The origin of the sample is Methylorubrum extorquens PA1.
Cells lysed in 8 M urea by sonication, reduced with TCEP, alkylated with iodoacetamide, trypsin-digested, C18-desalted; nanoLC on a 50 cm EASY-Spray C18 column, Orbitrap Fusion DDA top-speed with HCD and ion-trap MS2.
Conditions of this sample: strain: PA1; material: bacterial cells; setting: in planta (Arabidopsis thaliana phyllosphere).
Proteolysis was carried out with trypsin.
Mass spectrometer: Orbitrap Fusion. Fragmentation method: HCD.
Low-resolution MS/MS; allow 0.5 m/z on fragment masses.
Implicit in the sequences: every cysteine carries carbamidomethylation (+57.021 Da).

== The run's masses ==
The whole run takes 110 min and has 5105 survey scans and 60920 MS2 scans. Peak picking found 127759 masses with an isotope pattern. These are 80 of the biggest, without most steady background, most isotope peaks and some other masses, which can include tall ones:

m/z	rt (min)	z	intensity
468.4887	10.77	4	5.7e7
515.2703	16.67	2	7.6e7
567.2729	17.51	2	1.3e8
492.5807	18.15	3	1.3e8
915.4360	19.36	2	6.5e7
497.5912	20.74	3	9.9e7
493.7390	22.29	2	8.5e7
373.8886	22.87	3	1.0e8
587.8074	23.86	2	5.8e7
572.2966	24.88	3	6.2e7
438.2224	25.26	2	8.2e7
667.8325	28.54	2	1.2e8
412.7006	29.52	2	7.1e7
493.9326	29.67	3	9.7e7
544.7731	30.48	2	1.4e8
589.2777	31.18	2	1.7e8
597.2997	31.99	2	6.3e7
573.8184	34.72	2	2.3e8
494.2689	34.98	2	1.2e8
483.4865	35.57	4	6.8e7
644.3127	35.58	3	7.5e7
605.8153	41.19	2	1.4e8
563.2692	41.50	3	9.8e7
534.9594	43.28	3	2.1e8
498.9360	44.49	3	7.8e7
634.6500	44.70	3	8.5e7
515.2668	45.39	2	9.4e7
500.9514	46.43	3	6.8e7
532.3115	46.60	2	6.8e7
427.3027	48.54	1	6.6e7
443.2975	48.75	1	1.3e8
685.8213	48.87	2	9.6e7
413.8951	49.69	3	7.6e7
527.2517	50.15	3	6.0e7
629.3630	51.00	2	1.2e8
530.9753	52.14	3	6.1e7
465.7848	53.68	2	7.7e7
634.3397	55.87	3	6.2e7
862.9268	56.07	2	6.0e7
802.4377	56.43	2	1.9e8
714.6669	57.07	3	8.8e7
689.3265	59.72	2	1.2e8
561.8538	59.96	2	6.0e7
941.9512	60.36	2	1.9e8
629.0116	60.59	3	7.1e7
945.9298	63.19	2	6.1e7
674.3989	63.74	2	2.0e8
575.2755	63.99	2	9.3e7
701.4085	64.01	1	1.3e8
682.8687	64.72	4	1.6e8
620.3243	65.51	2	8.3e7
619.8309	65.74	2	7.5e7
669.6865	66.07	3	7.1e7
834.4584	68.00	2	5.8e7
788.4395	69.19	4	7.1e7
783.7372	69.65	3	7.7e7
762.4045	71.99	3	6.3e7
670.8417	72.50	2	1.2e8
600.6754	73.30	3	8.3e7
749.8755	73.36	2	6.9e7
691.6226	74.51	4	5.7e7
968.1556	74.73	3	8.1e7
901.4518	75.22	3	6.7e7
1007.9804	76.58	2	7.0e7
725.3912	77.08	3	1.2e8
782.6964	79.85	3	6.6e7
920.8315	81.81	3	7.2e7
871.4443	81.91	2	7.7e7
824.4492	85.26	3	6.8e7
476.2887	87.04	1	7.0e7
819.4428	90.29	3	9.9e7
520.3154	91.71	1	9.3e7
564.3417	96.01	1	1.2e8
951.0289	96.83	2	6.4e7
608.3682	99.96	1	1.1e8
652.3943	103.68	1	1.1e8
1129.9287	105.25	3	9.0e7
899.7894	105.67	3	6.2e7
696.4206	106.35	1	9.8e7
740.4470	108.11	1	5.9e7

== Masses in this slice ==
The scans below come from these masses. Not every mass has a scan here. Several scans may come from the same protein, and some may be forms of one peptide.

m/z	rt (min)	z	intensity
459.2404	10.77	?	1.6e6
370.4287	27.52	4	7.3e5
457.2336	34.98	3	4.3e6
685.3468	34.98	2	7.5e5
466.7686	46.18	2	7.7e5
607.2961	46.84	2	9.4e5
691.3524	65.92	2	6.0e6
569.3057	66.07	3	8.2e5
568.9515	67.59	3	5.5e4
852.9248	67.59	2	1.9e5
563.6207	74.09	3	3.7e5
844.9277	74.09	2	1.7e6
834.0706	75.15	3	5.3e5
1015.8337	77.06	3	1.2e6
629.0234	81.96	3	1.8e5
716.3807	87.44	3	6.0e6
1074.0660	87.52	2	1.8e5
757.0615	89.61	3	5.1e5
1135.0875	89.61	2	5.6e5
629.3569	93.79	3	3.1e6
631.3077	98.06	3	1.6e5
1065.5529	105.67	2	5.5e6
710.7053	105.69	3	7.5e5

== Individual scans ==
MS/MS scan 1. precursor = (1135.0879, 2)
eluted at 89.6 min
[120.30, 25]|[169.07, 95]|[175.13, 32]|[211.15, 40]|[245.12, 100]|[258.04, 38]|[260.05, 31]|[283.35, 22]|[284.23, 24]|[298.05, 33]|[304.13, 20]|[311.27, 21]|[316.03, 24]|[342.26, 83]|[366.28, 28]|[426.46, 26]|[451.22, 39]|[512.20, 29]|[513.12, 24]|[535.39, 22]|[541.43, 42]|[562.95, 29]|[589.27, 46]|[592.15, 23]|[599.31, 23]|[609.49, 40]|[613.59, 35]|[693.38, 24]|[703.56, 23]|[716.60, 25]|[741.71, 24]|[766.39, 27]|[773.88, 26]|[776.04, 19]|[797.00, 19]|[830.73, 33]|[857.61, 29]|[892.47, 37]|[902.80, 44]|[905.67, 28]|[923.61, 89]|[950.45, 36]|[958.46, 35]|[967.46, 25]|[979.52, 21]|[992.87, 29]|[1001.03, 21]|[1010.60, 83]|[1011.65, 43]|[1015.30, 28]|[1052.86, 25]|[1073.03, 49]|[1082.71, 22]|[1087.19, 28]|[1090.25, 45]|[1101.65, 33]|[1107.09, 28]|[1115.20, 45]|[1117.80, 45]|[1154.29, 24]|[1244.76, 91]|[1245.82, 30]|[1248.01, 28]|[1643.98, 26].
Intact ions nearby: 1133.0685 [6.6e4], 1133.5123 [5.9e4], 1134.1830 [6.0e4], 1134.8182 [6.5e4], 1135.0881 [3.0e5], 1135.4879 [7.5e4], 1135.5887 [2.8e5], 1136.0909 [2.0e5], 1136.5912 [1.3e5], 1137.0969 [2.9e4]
Suggested sequence: IMAYFGAGTLYASPARQEPIL 90%
From: Photosynthetic reaction center subunit H (puhA, A0AAX3WH82, Methylorubrum extorquens)
What each peak is: 120.30: Imm-F; 245.12: b2+ or y2+; 342.26: y3+; 451.22: a4+; 541.43: y10++; 599.31: y5+; 923.61: y8+; 1010.60: y9+; 1011.65: y9+ isotope; 1244.76: y11+; 1245.82: y11+ isotope; 1643.98: y16+

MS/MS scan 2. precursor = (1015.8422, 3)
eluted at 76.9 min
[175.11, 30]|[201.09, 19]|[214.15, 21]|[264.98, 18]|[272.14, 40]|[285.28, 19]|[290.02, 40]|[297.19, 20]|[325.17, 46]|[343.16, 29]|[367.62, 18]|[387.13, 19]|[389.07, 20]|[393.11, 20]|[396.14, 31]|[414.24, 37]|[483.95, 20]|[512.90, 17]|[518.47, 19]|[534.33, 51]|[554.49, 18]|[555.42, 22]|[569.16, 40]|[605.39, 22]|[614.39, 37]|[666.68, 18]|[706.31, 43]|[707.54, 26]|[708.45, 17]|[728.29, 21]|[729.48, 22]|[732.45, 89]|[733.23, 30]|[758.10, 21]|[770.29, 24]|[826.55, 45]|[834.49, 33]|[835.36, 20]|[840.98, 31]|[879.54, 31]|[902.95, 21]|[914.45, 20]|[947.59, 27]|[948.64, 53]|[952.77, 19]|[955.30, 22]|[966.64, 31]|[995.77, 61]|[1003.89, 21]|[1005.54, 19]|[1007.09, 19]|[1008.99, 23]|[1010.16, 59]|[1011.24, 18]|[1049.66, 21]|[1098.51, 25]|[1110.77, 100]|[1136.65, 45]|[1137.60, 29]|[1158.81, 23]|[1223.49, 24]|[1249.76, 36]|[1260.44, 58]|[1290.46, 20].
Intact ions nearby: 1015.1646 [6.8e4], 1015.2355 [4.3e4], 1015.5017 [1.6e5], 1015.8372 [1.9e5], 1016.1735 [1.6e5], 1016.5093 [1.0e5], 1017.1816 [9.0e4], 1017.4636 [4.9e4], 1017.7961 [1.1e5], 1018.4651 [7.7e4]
Suggested sequence: EAAAALGEIADPAAQAGLEGIANDPDPDVRK 90%
From: HEAT domain containing protein (Mchl_3674, B7KWD6, Methylorubrum extorquens)
What each peak is: 201.09: b2+; 272.14: b3+; 285.28: y2-H2O+; 325.17: b4-H2O+; 343.16: b4+; 414.24: b5+; 614.39: y5+; 729.48: y6+; 826.55: y7+ or b9+; 879.54: b10-H2O+; 1010.16: precursor-H2O+++; 1110.77: y22++ or b24++; 1260.44: y25++

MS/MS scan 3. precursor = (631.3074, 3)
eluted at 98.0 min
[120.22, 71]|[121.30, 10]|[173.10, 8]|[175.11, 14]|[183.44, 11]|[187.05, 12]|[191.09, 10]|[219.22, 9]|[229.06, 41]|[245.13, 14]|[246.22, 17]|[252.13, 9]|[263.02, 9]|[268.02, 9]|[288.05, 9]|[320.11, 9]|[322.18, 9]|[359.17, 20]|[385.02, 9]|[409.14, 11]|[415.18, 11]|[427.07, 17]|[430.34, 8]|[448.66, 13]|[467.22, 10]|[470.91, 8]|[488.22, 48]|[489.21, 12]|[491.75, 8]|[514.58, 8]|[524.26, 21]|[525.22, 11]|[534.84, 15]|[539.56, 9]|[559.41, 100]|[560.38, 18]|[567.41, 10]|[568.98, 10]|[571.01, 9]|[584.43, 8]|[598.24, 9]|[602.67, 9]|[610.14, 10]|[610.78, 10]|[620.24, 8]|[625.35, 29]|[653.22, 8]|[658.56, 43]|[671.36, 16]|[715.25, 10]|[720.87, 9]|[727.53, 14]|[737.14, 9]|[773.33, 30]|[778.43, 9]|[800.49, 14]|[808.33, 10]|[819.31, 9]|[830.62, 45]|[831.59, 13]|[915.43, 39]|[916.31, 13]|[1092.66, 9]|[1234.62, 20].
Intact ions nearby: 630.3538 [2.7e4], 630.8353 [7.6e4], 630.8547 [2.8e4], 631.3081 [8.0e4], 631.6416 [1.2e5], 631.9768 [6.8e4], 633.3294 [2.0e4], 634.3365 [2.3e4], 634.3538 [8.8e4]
Suggested sequence: PITDPFEDFGDVAEIAR 99%
From: HEAT domain containing protein (Mchl_3674, B7KWD6, Methylorubrum extorquens)
What each peak is: 120.22: Imm-F; 175.11: y1+; 229.06: y2-NH3+; 246.22: y2+; 359.17: y3+; 409.14: b4-H2O+; 427.07: b4+; 488.22: y4+; 524.26: b5+; 559.41: y5+; 625.35: precursor-H2O+++; 658.56: y6+ or b12-H2O++; 671.36: b6+; 773.33: y7+; 800.49: b7+; 830.62: y8+; 831.59: y8+ isotope; 915.43: b8+; 916.31: b8+ isotope; 1092.66: y10+; 1234.62: b11+

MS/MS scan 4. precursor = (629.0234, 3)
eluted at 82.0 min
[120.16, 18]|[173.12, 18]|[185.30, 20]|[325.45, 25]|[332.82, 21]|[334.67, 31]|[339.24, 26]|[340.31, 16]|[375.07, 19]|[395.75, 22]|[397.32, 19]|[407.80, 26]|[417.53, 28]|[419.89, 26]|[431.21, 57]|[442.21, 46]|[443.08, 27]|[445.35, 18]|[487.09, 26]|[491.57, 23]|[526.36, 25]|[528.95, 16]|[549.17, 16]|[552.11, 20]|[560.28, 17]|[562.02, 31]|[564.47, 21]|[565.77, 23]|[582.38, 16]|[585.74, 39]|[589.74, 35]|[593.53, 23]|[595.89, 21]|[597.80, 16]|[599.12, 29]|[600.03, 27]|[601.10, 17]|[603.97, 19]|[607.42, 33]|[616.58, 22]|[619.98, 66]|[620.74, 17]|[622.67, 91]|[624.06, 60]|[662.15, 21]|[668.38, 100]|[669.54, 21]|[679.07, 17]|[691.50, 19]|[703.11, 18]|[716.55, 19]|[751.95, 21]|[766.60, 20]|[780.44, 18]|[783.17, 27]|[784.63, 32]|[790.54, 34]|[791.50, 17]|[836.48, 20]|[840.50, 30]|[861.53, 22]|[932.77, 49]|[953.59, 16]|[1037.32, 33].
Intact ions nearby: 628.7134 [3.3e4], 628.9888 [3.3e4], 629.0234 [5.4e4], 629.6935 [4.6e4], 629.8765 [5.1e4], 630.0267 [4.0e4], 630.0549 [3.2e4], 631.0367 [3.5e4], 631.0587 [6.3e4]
Suggested sequence: LPAALGPAVAALGDPEPAVR 99%
From: HEAT domain containing protein (Mchl_3674, B7KWD6, Methylorubrum extorquens)
What each peak is: 173.12: y3++; 334.67: y6++; 431.21: b10++; 442.21: y4+; 552.11: b13++; 597.80: y12++; 668.38: y6+; 669.54: y6+ isotope; 691.50: b8+; 790.54: b9+; 791.50: b9+ isotope; 840.50: y8+; 861.53: b10+; 932.77: b11+; 953.59: y9+

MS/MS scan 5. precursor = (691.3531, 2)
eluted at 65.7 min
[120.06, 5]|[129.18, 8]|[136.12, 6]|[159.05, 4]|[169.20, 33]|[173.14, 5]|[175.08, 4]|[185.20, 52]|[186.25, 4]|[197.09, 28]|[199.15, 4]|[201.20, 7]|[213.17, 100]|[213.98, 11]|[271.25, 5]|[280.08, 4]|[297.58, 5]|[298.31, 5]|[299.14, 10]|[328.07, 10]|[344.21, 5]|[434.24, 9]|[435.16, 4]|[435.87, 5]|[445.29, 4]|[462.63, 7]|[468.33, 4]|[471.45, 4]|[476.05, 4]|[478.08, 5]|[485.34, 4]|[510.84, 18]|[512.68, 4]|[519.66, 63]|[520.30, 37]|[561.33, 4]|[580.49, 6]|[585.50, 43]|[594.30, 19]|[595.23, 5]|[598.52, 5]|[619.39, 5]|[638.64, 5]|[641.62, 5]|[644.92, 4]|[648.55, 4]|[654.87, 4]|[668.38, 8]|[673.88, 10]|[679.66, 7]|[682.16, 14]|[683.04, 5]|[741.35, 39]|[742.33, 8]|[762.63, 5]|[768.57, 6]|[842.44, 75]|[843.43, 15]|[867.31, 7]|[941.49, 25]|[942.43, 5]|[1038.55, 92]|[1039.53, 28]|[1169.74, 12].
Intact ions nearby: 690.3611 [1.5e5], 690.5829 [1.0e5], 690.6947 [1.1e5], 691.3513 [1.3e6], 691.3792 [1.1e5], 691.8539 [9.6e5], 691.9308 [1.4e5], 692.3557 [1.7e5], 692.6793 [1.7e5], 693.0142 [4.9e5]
Suggested sequence: VLMPVTFCTTGR 99%
From: Photosynthetic reaction center subunit H (puhA, A0AAX3WH82, Methylorubrum extorquens)
What each peak is: 120.06: Imm-F; 175.08: y1+; 185.20: a2+; 213.17: b2+; 344.21: b3+; 434.24: y4+; 471.45: y8++; 510.84: y9-H2O++; 519.66: y9++; 585.50: y10++; 594.30: y5+; 595.23: y5+ isotope; 682.16: precursor-H2O++; 741.35: y6+; 742.33: y6+ isotope; 842.44: y7+; 843.43: y7+ isotope; 941.49: y8+; 942.43: y8+ isotope; 1038.55: y9+; 1039.53: y9+ isotope; 1169.74: y10+

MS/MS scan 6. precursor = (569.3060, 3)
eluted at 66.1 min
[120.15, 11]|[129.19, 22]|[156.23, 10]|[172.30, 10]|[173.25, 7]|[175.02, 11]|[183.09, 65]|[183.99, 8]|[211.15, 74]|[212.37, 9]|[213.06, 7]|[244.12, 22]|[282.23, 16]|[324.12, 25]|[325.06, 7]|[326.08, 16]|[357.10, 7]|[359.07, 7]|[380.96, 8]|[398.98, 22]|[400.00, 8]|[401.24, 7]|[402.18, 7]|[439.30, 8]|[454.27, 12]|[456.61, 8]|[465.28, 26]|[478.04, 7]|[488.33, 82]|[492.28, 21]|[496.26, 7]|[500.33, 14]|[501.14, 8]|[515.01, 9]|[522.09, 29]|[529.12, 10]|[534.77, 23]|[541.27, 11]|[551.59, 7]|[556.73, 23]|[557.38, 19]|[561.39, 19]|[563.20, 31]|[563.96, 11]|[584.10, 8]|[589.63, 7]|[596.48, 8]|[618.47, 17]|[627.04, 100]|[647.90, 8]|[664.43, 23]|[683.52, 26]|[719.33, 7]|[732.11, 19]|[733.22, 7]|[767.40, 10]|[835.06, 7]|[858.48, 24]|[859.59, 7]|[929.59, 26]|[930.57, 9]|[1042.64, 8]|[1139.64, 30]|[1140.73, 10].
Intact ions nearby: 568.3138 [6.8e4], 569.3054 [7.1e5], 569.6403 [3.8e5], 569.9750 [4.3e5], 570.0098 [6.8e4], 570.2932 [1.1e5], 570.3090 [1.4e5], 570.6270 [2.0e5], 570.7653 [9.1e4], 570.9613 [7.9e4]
Suggested sequence: AGDPLLPLAGHGDAFVR 99%
From: HEAT domain containing protein (Mchl_3674, B7KWD6, Methylorubrum extorquens)
What each peak is: 120.15: Imm-F; 129.19: b2+; 211.15: y3++; 244.12: b3+; 454.27: b5+; 465.28: y9++; 488.33: y14+++; 492.28: y4+; 522.09: b11++ or y10++; 561.39: y11-H2O++; 563.20: precursor-H2O+++; 627.04: y12++; 664.43: y6+ or b7+; 683.52: y13++; 732.11: y14++; 858.48: y8+; 859.59: y8+ isotope; 929.59: y9+; 930.57: y9+ isotope; 1139.64: y11+; 1140.73: y11+ isotope

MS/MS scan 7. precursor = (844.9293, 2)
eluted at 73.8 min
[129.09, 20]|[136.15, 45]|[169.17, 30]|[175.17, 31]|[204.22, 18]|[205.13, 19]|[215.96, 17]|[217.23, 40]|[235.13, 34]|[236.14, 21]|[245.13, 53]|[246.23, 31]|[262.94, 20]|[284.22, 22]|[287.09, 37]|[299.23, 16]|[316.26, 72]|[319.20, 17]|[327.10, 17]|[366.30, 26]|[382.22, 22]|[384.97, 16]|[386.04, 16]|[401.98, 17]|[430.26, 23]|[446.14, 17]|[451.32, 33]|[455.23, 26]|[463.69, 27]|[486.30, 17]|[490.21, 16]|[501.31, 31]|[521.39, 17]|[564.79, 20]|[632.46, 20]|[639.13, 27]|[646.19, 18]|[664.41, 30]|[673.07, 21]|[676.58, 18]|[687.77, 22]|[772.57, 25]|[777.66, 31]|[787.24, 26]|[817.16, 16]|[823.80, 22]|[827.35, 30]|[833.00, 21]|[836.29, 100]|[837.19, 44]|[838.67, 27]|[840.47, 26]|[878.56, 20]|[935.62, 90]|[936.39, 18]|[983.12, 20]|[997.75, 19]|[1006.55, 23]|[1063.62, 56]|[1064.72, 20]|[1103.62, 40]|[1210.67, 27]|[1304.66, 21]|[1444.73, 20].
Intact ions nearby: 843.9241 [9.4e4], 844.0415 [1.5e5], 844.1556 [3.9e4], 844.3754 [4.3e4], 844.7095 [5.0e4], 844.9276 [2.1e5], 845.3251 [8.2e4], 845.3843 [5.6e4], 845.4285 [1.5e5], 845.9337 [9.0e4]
Against scan 1, the neutral mass is about 580.32 Da lighter. Moved by the same mass: that scan's y9+ to 430.26 (y4+ here), y11+ to 664.41 (y6+ here), y16+ to 1063.62 (y11+ here).
Suggested sequence: IMAYFGAGTLYASPAR 99%
From: Photosynthetic reaction center subunit H (puhA, A0AAX3WH82, Methylorubrum extorquens)
What each peak is: 136.15: Imm-Y; 175.17: y1+; 217.23: a2+; 245.13: b2+; 246.23: y2+; 299.23: b3-NH3+; 316.26: b3+; 430.26: y4+; 451.32: a4+; 501.31: y5+; 664.41: y6+; 777.66: y7+; 836.29: precursor-H2O++; 878.56: y8+; 935.62: y9+; 1006.55: y10+; 1063.62: y11+; 1064.72: y11+ isotope; 1210.67: y12+; 1444.73: y14+

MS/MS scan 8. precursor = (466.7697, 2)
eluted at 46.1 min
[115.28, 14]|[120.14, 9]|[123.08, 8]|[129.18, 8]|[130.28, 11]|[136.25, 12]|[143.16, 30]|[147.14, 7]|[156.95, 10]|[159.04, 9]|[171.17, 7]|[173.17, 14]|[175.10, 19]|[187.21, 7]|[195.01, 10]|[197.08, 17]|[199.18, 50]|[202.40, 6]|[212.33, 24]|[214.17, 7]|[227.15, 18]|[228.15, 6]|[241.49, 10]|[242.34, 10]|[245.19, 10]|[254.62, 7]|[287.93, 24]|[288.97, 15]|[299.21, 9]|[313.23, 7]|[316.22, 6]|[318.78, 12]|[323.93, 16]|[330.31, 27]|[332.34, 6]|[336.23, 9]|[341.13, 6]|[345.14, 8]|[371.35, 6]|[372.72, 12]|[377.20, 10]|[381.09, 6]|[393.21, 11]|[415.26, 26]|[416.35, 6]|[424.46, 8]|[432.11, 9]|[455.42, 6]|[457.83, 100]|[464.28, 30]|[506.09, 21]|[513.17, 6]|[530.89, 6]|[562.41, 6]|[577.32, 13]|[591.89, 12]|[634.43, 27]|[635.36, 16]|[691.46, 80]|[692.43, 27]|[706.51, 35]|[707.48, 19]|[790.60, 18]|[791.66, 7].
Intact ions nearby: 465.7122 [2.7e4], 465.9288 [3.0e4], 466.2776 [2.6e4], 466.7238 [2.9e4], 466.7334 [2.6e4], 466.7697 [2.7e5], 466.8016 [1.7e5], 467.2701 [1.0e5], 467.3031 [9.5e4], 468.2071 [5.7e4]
Suggested sequence: AAVGGLAFAR 99%
From: HEAT domain containing protein (Mchl_3674, B7KWD6, Methylorubrum extorquens)
What each peak is: 120.14: Imm-F; 143.16: b2+; 175.10: y1+; 214.17: a3+; 299.21: b4+; 393.21: y3+; 457.83: precursor-H2O++; 464.28: y4+; 577.32: y5+; 634.43: y6+; 691.46: y7+; 692.43: y7+ isotope; 790.60: y8+; 791.66: y8+ isotope

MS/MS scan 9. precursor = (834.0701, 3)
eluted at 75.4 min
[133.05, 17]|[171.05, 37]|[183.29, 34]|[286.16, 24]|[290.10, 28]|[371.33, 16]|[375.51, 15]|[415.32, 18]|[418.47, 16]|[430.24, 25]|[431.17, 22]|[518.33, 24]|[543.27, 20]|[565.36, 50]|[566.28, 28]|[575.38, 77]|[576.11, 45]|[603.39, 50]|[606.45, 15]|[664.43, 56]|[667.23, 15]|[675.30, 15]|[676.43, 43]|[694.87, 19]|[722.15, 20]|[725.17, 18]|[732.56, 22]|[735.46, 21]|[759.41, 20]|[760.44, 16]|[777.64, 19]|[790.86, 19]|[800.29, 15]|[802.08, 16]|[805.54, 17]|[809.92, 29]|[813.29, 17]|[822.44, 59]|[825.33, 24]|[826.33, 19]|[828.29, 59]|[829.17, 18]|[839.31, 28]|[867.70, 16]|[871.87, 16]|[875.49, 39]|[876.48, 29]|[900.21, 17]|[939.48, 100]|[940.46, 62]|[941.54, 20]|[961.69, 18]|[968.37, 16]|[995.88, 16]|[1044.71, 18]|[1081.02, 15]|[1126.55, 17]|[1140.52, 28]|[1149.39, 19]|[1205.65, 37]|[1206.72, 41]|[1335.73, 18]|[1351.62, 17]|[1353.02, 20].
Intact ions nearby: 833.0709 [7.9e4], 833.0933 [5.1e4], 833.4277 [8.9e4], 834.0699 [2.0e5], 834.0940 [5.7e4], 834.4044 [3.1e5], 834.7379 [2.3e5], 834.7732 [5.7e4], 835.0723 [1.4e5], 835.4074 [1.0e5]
Suggested sequence: VADAFVVHEDGPNPIGM[Oxidation]AVFGADR 99%
From: Photosynthetic reaction center subunit H (puhA, A0AAX3WH82, Methylorubrum extorquens)
What each peak is: 171.05: b2+; 286.16: b3+; 290.10: y2+; 418.47: y4+; 565.36: y5+; 575.38: y11++ or a6+; 603.39: b6+; 664.43: y6+; 676.43: b13++; 725.17: b14++; 735.46: y7+; 777.64: y22+++; 809.92: b16++; 828.29: precursor-H2O+++; 839.31: b8+; 900.21: y17++; 939.48: y9+; 940.46: y9+ isotope; 968.37: b9+ or b19++; 1140.52: b11+; 1149.39: y11+; 1351.62: b13+

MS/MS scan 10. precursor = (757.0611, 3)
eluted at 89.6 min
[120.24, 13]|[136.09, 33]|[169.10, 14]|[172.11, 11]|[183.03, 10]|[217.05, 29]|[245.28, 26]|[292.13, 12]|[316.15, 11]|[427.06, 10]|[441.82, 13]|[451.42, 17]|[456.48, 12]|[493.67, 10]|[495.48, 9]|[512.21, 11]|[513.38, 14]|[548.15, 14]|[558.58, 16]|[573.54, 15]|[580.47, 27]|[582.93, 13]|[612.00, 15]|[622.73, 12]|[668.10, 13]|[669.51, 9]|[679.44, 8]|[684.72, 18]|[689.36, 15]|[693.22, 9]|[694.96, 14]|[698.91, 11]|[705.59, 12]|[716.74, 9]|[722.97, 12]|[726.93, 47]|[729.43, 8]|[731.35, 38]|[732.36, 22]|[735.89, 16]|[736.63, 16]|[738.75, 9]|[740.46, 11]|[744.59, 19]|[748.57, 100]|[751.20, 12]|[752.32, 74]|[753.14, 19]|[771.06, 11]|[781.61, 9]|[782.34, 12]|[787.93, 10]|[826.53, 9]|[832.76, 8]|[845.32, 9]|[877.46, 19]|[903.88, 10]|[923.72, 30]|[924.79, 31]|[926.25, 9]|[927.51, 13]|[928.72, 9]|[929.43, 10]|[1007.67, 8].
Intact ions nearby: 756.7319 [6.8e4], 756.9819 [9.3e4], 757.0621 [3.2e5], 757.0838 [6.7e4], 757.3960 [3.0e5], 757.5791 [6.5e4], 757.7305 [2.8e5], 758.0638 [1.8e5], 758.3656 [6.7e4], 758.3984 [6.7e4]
Suggested sequence: IMAYFGAGTLYASPARQEPIL 90%
From: Photosynthetic reaction center subunit H (puhA, A0AAX3WH82, Methylorubrum extorquens)
What each peak is: 120.24: Imm-F; 136.09: Imm-Y; 245.28: y2+ or b2+; 316.15: b3+; 513.38: b10++; 679.44: y12++; 826.53: y7+; 923.72: y8+

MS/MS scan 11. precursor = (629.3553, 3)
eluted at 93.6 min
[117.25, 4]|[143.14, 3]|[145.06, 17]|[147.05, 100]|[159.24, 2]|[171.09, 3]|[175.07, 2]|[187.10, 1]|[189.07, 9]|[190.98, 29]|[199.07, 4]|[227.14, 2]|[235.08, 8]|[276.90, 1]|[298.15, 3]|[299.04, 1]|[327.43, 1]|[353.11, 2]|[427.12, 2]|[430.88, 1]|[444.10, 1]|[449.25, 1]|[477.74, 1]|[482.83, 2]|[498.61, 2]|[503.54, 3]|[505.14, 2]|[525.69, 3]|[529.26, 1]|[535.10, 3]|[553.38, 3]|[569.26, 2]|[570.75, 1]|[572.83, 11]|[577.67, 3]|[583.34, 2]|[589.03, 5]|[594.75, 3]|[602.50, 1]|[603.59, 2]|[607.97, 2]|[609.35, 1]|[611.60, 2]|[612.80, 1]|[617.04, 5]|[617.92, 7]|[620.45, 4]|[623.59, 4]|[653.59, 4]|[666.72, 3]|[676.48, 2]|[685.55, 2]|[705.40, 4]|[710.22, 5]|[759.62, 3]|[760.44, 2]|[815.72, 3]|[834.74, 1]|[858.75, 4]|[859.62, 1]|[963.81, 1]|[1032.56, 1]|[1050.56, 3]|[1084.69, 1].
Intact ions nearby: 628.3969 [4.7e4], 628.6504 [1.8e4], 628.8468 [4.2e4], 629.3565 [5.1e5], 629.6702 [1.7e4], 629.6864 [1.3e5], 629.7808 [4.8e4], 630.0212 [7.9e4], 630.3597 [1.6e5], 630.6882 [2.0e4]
Suggested sequence: AVPTVLAALSEEMASLRK 99%
From: HEAT domain containing protein (Mchl_3674, B7KWD6, Methylorubrum extorquens)
What each peak is: 143.14: a2+; 147.05: y1+; 171.09: b2+; 525.69: y9++; 553.38: a6+; 572.83: y16+++; 617.92: y11++; 623.59: precursor-H2O+++; 653.59: y12++; 710.22: y13++; 759.62: y14++; 858.75: y16++; 1050.56: y9+

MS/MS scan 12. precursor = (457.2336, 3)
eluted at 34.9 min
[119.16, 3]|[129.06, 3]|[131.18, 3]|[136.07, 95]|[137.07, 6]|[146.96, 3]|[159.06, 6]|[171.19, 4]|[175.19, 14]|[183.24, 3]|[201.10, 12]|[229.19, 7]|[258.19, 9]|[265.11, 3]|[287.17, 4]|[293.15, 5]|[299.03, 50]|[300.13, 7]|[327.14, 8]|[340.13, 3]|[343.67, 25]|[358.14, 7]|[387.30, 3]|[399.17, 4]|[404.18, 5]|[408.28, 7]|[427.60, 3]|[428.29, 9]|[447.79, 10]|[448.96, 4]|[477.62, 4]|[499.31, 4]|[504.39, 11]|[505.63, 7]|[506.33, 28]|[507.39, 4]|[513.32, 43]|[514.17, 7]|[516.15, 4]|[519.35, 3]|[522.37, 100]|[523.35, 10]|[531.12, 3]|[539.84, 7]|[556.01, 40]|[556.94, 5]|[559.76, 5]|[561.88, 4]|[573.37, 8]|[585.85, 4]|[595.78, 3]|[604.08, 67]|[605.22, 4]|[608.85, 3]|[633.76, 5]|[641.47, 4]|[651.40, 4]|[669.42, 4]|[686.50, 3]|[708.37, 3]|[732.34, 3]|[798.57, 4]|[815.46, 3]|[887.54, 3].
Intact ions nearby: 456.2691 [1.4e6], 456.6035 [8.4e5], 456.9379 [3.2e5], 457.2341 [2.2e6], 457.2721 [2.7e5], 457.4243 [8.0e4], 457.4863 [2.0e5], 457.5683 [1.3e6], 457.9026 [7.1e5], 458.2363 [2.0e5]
Suggested sequence: YYEVELGAGGRR 99%
From: Photosynthetic reaction center subunit H (puhA, A0AAX3WH82, Methylorubrum extorquens)
What each peak is: 136.07: Imm-Y; 175.19: y1+; 287.17: y6++; 299.03: a2+; 327.14: b2+; 343.67: y7++; 408.28: y8++; 513.32: y10-H2O++; 522.37: y10++; 573.37: y6+; 604.08: y11++; 686.50: y7+; 815.46: y8+

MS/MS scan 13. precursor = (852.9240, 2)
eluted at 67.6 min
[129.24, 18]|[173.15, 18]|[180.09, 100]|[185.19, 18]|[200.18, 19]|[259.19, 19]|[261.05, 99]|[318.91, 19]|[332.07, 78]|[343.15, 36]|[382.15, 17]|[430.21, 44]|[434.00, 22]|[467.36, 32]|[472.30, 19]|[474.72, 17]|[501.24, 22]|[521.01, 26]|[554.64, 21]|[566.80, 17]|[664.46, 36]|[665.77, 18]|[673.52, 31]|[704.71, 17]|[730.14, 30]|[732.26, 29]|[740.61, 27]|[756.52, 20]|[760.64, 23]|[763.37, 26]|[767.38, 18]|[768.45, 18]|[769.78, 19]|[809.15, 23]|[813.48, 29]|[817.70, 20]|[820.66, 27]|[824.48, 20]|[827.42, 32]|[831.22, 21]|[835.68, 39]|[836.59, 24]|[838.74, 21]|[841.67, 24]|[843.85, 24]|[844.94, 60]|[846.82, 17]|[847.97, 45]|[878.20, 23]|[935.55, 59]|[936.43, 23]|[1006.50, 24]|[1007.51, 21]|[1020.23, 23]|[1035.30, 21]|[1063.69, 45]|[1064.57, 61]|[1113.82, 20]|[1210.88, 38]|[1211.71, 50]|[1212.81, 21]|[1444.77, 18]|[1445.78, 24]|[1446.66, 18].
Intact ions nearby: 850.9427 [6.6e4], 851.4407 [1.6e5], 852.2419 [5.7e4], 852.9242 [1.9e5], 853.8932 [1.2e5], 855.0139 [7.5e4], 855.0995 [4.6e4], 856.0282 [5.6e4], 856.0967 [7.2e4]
Relative to scan 7, this peptide measures about 15.99 Da heavier. Recurring here: scan 7's y4+, y5+, y6+, y9+, y10+, y11+, y12+ and y14+. Shifted by that mass: scan 7's b2+ to 261.05, b3+ to 332.07.
Suggested sequence: IM[Oxidation]AYFGAGTLYASPAR 99%
From: Photosynthetic reaction center subunit H (puhA, A0AAX3WH82, Methylorubrum extorquens)
What each peak is: 261.05: b2+; 332.07: b3+; 343.15: y3+; 430.21: y4+; 467.36: a4+; 501.24: y5+; 664.46: y6+; 827.42: b8+; 843.85: precursor-H2O++; 935.55: y9+; 936.43: y9+ isotope; 1006.50: y10+; 1063.69: y11+; 1210.88: y12+; 1444.77: y14+

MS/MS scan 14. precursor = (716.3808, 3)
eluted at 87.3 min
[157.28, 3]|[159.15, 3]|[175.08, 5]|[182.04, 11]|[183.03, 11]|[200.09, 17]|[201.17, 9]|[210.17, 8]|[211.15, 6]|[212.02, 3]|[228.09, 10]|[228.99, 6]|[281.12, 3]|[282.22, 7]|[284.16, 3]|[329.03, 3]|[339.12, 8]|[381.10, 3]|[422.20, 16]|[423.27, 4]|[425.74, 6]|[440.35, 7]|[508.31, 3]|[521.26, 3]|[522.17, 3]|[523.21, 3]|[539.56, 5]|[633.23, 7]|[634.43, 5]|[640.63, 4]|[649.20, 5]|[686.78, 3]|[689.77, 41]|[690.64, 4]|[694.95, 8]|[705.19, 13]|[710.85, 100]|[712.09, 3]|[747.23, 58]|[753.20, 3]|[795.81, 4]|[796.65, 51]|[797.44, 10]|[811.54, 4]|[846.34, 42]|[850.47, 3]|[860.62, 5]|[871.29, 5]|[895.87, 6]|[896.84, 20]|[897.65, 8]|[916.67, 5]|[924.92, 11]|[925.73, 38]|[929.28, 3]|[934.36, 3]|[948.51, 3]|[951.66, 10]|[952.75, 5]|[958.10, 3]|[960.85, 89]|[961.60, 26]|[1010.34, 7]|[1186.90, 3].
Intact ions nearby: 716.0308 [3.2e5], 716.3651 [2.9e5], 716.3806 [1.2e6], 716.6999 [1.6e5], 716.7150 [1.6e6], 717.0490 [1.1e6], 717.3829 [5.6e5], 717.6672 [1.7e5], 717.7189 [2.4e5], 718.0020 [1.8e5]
Suggested sequence: QVAGTVVDLWLDRGESFVR 99%
From: Photosynthetic reaction center subunit H (puhA, A0AAX3WH82, Methylorubrum extorquens)
What each peak is: 159.15: Imm-W; 175.08: y1+; 200.09: a2+; 210.17: b2-H2O+; 228.09: b2+; 281.12: b3-H2O+; 282.22: b3-NH3+; 339.12: b4-NH3+; 422.20: y10+++; 425.74: y7++; 508.31: y4+; 689.77: y11++; 747.23: y12++; 796.65: y13++; 846.34: y14++; 850.47: y7+; 896.84: y15++; 924.92: y16++; 948.51: y8-NH3+; 951.66: y17-H2O++; 960.85: y17++; 1010.34: y18++

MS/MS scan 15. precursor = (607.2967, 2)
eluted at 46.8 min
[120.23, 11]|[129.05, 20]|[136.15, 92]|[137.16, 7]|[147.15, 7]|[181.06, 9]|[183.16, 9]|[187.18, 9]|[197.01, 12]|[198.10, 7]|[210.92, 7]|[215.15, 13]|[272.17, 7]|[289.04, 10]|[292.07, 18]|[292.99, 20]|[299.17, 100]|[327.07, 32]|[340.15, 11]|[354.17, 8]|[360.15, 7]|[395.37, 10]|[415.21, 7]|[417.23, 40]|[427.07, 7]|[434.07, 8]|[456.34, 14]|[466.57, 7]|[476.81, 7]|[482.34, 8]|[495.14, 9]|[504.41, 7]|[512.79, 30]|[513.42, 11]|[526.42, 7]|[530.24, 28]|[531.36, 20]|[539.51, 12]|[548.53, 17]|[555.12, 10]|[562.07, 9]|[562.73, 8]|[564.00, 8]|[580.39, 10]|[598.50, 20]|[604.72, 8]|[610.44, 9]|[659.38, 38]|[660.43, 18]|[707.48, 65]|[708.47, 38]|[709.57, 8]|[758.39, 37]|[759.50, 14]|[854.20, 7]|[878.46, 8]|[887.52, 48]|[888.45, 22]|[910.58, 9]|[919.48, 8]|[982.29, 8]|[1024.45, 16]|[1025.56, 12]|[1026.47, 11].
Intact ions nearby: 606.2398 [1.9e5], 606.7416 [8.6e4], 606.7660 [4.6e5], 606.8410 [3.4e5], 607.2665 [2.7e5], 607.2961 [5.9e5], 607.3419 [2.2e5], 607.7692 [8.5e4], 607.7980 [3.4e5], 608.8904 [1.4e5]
Relative to scan 12, the neutral mass is about 156.10 Da lighter. Recurring here: that scan's b2+. Shifted by that mass: that scan's y6+ to 417.23 (y5+ here), y7+ to 530.24 (y6+ here), y8+ to 659.38 (y7+ here).
Suggested sequence: YYEVELGAGGR 99%
From: Photosynthetic reaction center subunit H (puhA, A0AAX3WH82, Methylorubrum extorquens)
What each peak is: 215.15: y2-NH3+; 272.17: y3-NH3+; 289.04: y3+; 299.17: a2+; 327.07: b2+; 360.15: y4+; 417.23: y5+; 456.34: b3+; 530.24: y6+; 555.12: b4+; 598.50: precursor-H2O++; 659.38: y7+; 660.43: y7+ isotope; 758.39: y8+; 759.50: y8+ isotope; 854.20: b7+; 887.52: y9+; 888.45: y9+ isotope; 982.29: b9+

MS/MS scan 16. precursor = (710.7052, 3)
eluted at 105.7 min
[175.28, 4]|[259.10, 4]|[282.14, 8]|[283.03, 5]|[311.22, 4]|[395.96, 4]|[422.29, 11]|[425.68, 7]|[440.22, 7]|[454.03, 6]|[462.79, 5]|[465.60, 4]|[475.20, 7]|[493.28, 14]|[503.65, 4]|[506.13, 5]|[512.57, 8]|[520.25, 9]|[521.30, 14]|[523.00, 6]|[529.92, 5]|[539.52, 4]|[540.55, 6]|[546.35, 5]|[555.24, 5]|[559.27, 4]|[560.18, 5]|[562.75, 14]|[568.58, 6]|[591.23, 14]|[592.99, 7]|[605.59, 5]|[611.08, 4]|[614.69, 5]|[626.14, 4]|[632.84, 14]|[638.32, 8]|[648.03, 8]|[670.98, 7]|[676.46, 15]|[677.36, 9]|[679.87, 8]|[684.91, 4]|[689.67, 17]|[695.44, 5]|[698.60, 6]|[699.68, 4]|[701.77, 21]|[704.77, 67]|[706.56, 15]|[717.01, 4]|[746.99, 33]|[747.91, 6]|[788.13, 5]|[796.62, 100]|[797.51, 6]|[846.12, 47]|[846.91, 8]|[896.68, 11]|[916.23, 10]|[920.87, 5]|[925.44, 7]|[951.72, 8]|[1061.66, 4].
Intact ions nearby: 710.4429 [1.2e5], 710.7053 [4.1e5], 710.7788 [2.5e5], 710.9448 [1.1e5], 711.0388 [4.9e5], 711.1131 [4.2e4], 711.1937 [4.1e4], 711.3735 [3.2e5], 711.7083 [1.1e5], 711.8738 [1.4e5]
Compared with scan 14, this peptide measures about 17.03 Da lighter. The peaks in common include scan 14's y1+, y11++, y12++, y13++, y14++ and y15++.
Suggested sequence: [Gln->pyro-Glu]-QVAGTVVDLWLDRGESFVR 99%
From: Photosynthetic reaction center subunit H (puhA, A0AAX3WH82, Methylorubrum extorquens)
What each peak is: 175.28: y1+; 282.14: b3+; 422.29: b5-H2O+ or y10+++; 440.22: b5+; 521.30: b6-H2O+; 632.84: y10++; 638.32: b7+; 676.46: y6-H2O+; 689.67: y11++; 704.77: precursor-H2O+++; 746.99: y12++; 796.62: y13++; 846.12: y14++; 896.68: y15++; 916.23: y16-H2O++; 951.72: y17-H2O++

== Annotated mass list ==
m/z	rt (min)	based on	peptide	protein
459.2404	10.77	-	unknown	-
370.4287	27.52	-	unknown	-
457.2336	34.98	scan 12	YYEVELGAGGRR	puhA
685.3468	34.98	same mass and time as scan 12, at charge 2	YYEVELGAGGRR	puhA
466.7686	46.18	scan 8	AAVGGLAFAR	HEAT domain containing protein (B7KWD6)
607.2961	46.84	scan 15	YYEVELGAGGR	puhA
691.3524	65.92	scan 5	VLMPVTFCTTGR	puhA
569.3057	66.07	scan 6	AGDPLLPLAGHGDAFVR	HEAT domain containing protein (B7KWD6)
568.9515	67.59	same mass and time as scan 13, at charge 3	IM[Oxidation]AYFGAGTLYASPAR	puhA
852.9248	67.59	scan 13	IM[Oxidation]AYFGAGTLYASPAR	puhA
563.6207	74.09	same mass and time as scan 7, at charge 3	IMAYFGAGTLYASPAR	puhA
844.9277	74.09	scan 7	IMAYFGAGTLYASPAR	puhA
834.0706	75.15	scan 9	VADAFVVHEDGPNPIGM[Oxidation]AVFGADR	puhA
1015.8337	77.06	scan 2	EAAAALGEIADPAAQAGLEGIANDPDPDVRK	HEAT domain containing protein (B7KWD6)
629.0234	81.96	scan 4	LPAALGPAVAALGDPEPAVR	HEAT domain containing protein (B7KWD6)
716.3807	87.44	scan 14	QVAGTVVDLWLDRGESFVR	puhA
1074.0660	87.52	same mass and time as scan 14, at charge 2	QVAGTVVDLWLDRGESFVR	puhA
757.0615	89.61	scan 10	IMAYFGAGTLYASPARQEPIL	puhA
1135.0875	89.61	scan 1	IMAYFGAGTLYASPARQEPIL	puhA
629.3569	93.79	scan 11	AVPTVLAALSEEMASLRK	HEAT domain containing protein (B7KWD6)
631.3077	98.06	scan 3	PITDPFEDFGDVAEIAR	HEAT domain containing protein (B7KWD6)
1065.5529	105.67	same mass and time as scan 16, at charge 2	[Gln->pyro-Glu]-QVAGTVVDLWLDRGESFVR	puhA
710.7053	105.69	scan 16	[Gln->pyro-Glu]-QVAGTVVDLWLDRGESFVR	puhA

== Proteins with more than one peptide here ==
- Scans 1, 5, 7, 9, 10, 12, 13, 14, 15 and 16: 7 peptides of Photosynthetic reaction center subunit H (puhA, A0AAX3WH82, Methylorubrum extorquens). These scans cover residues 136-202 and 237-257 of its 257 residues.
- Scans 2, 3, 4, 6, 8 and 11: 6 peptides of HEAT domain containing protein (Mchl_3674, B7KWD6, Methylorubrum extorquens). These scans cover residues 2-18, 105-121, 133-152, 185-194 and 264-312 of its 323 residues.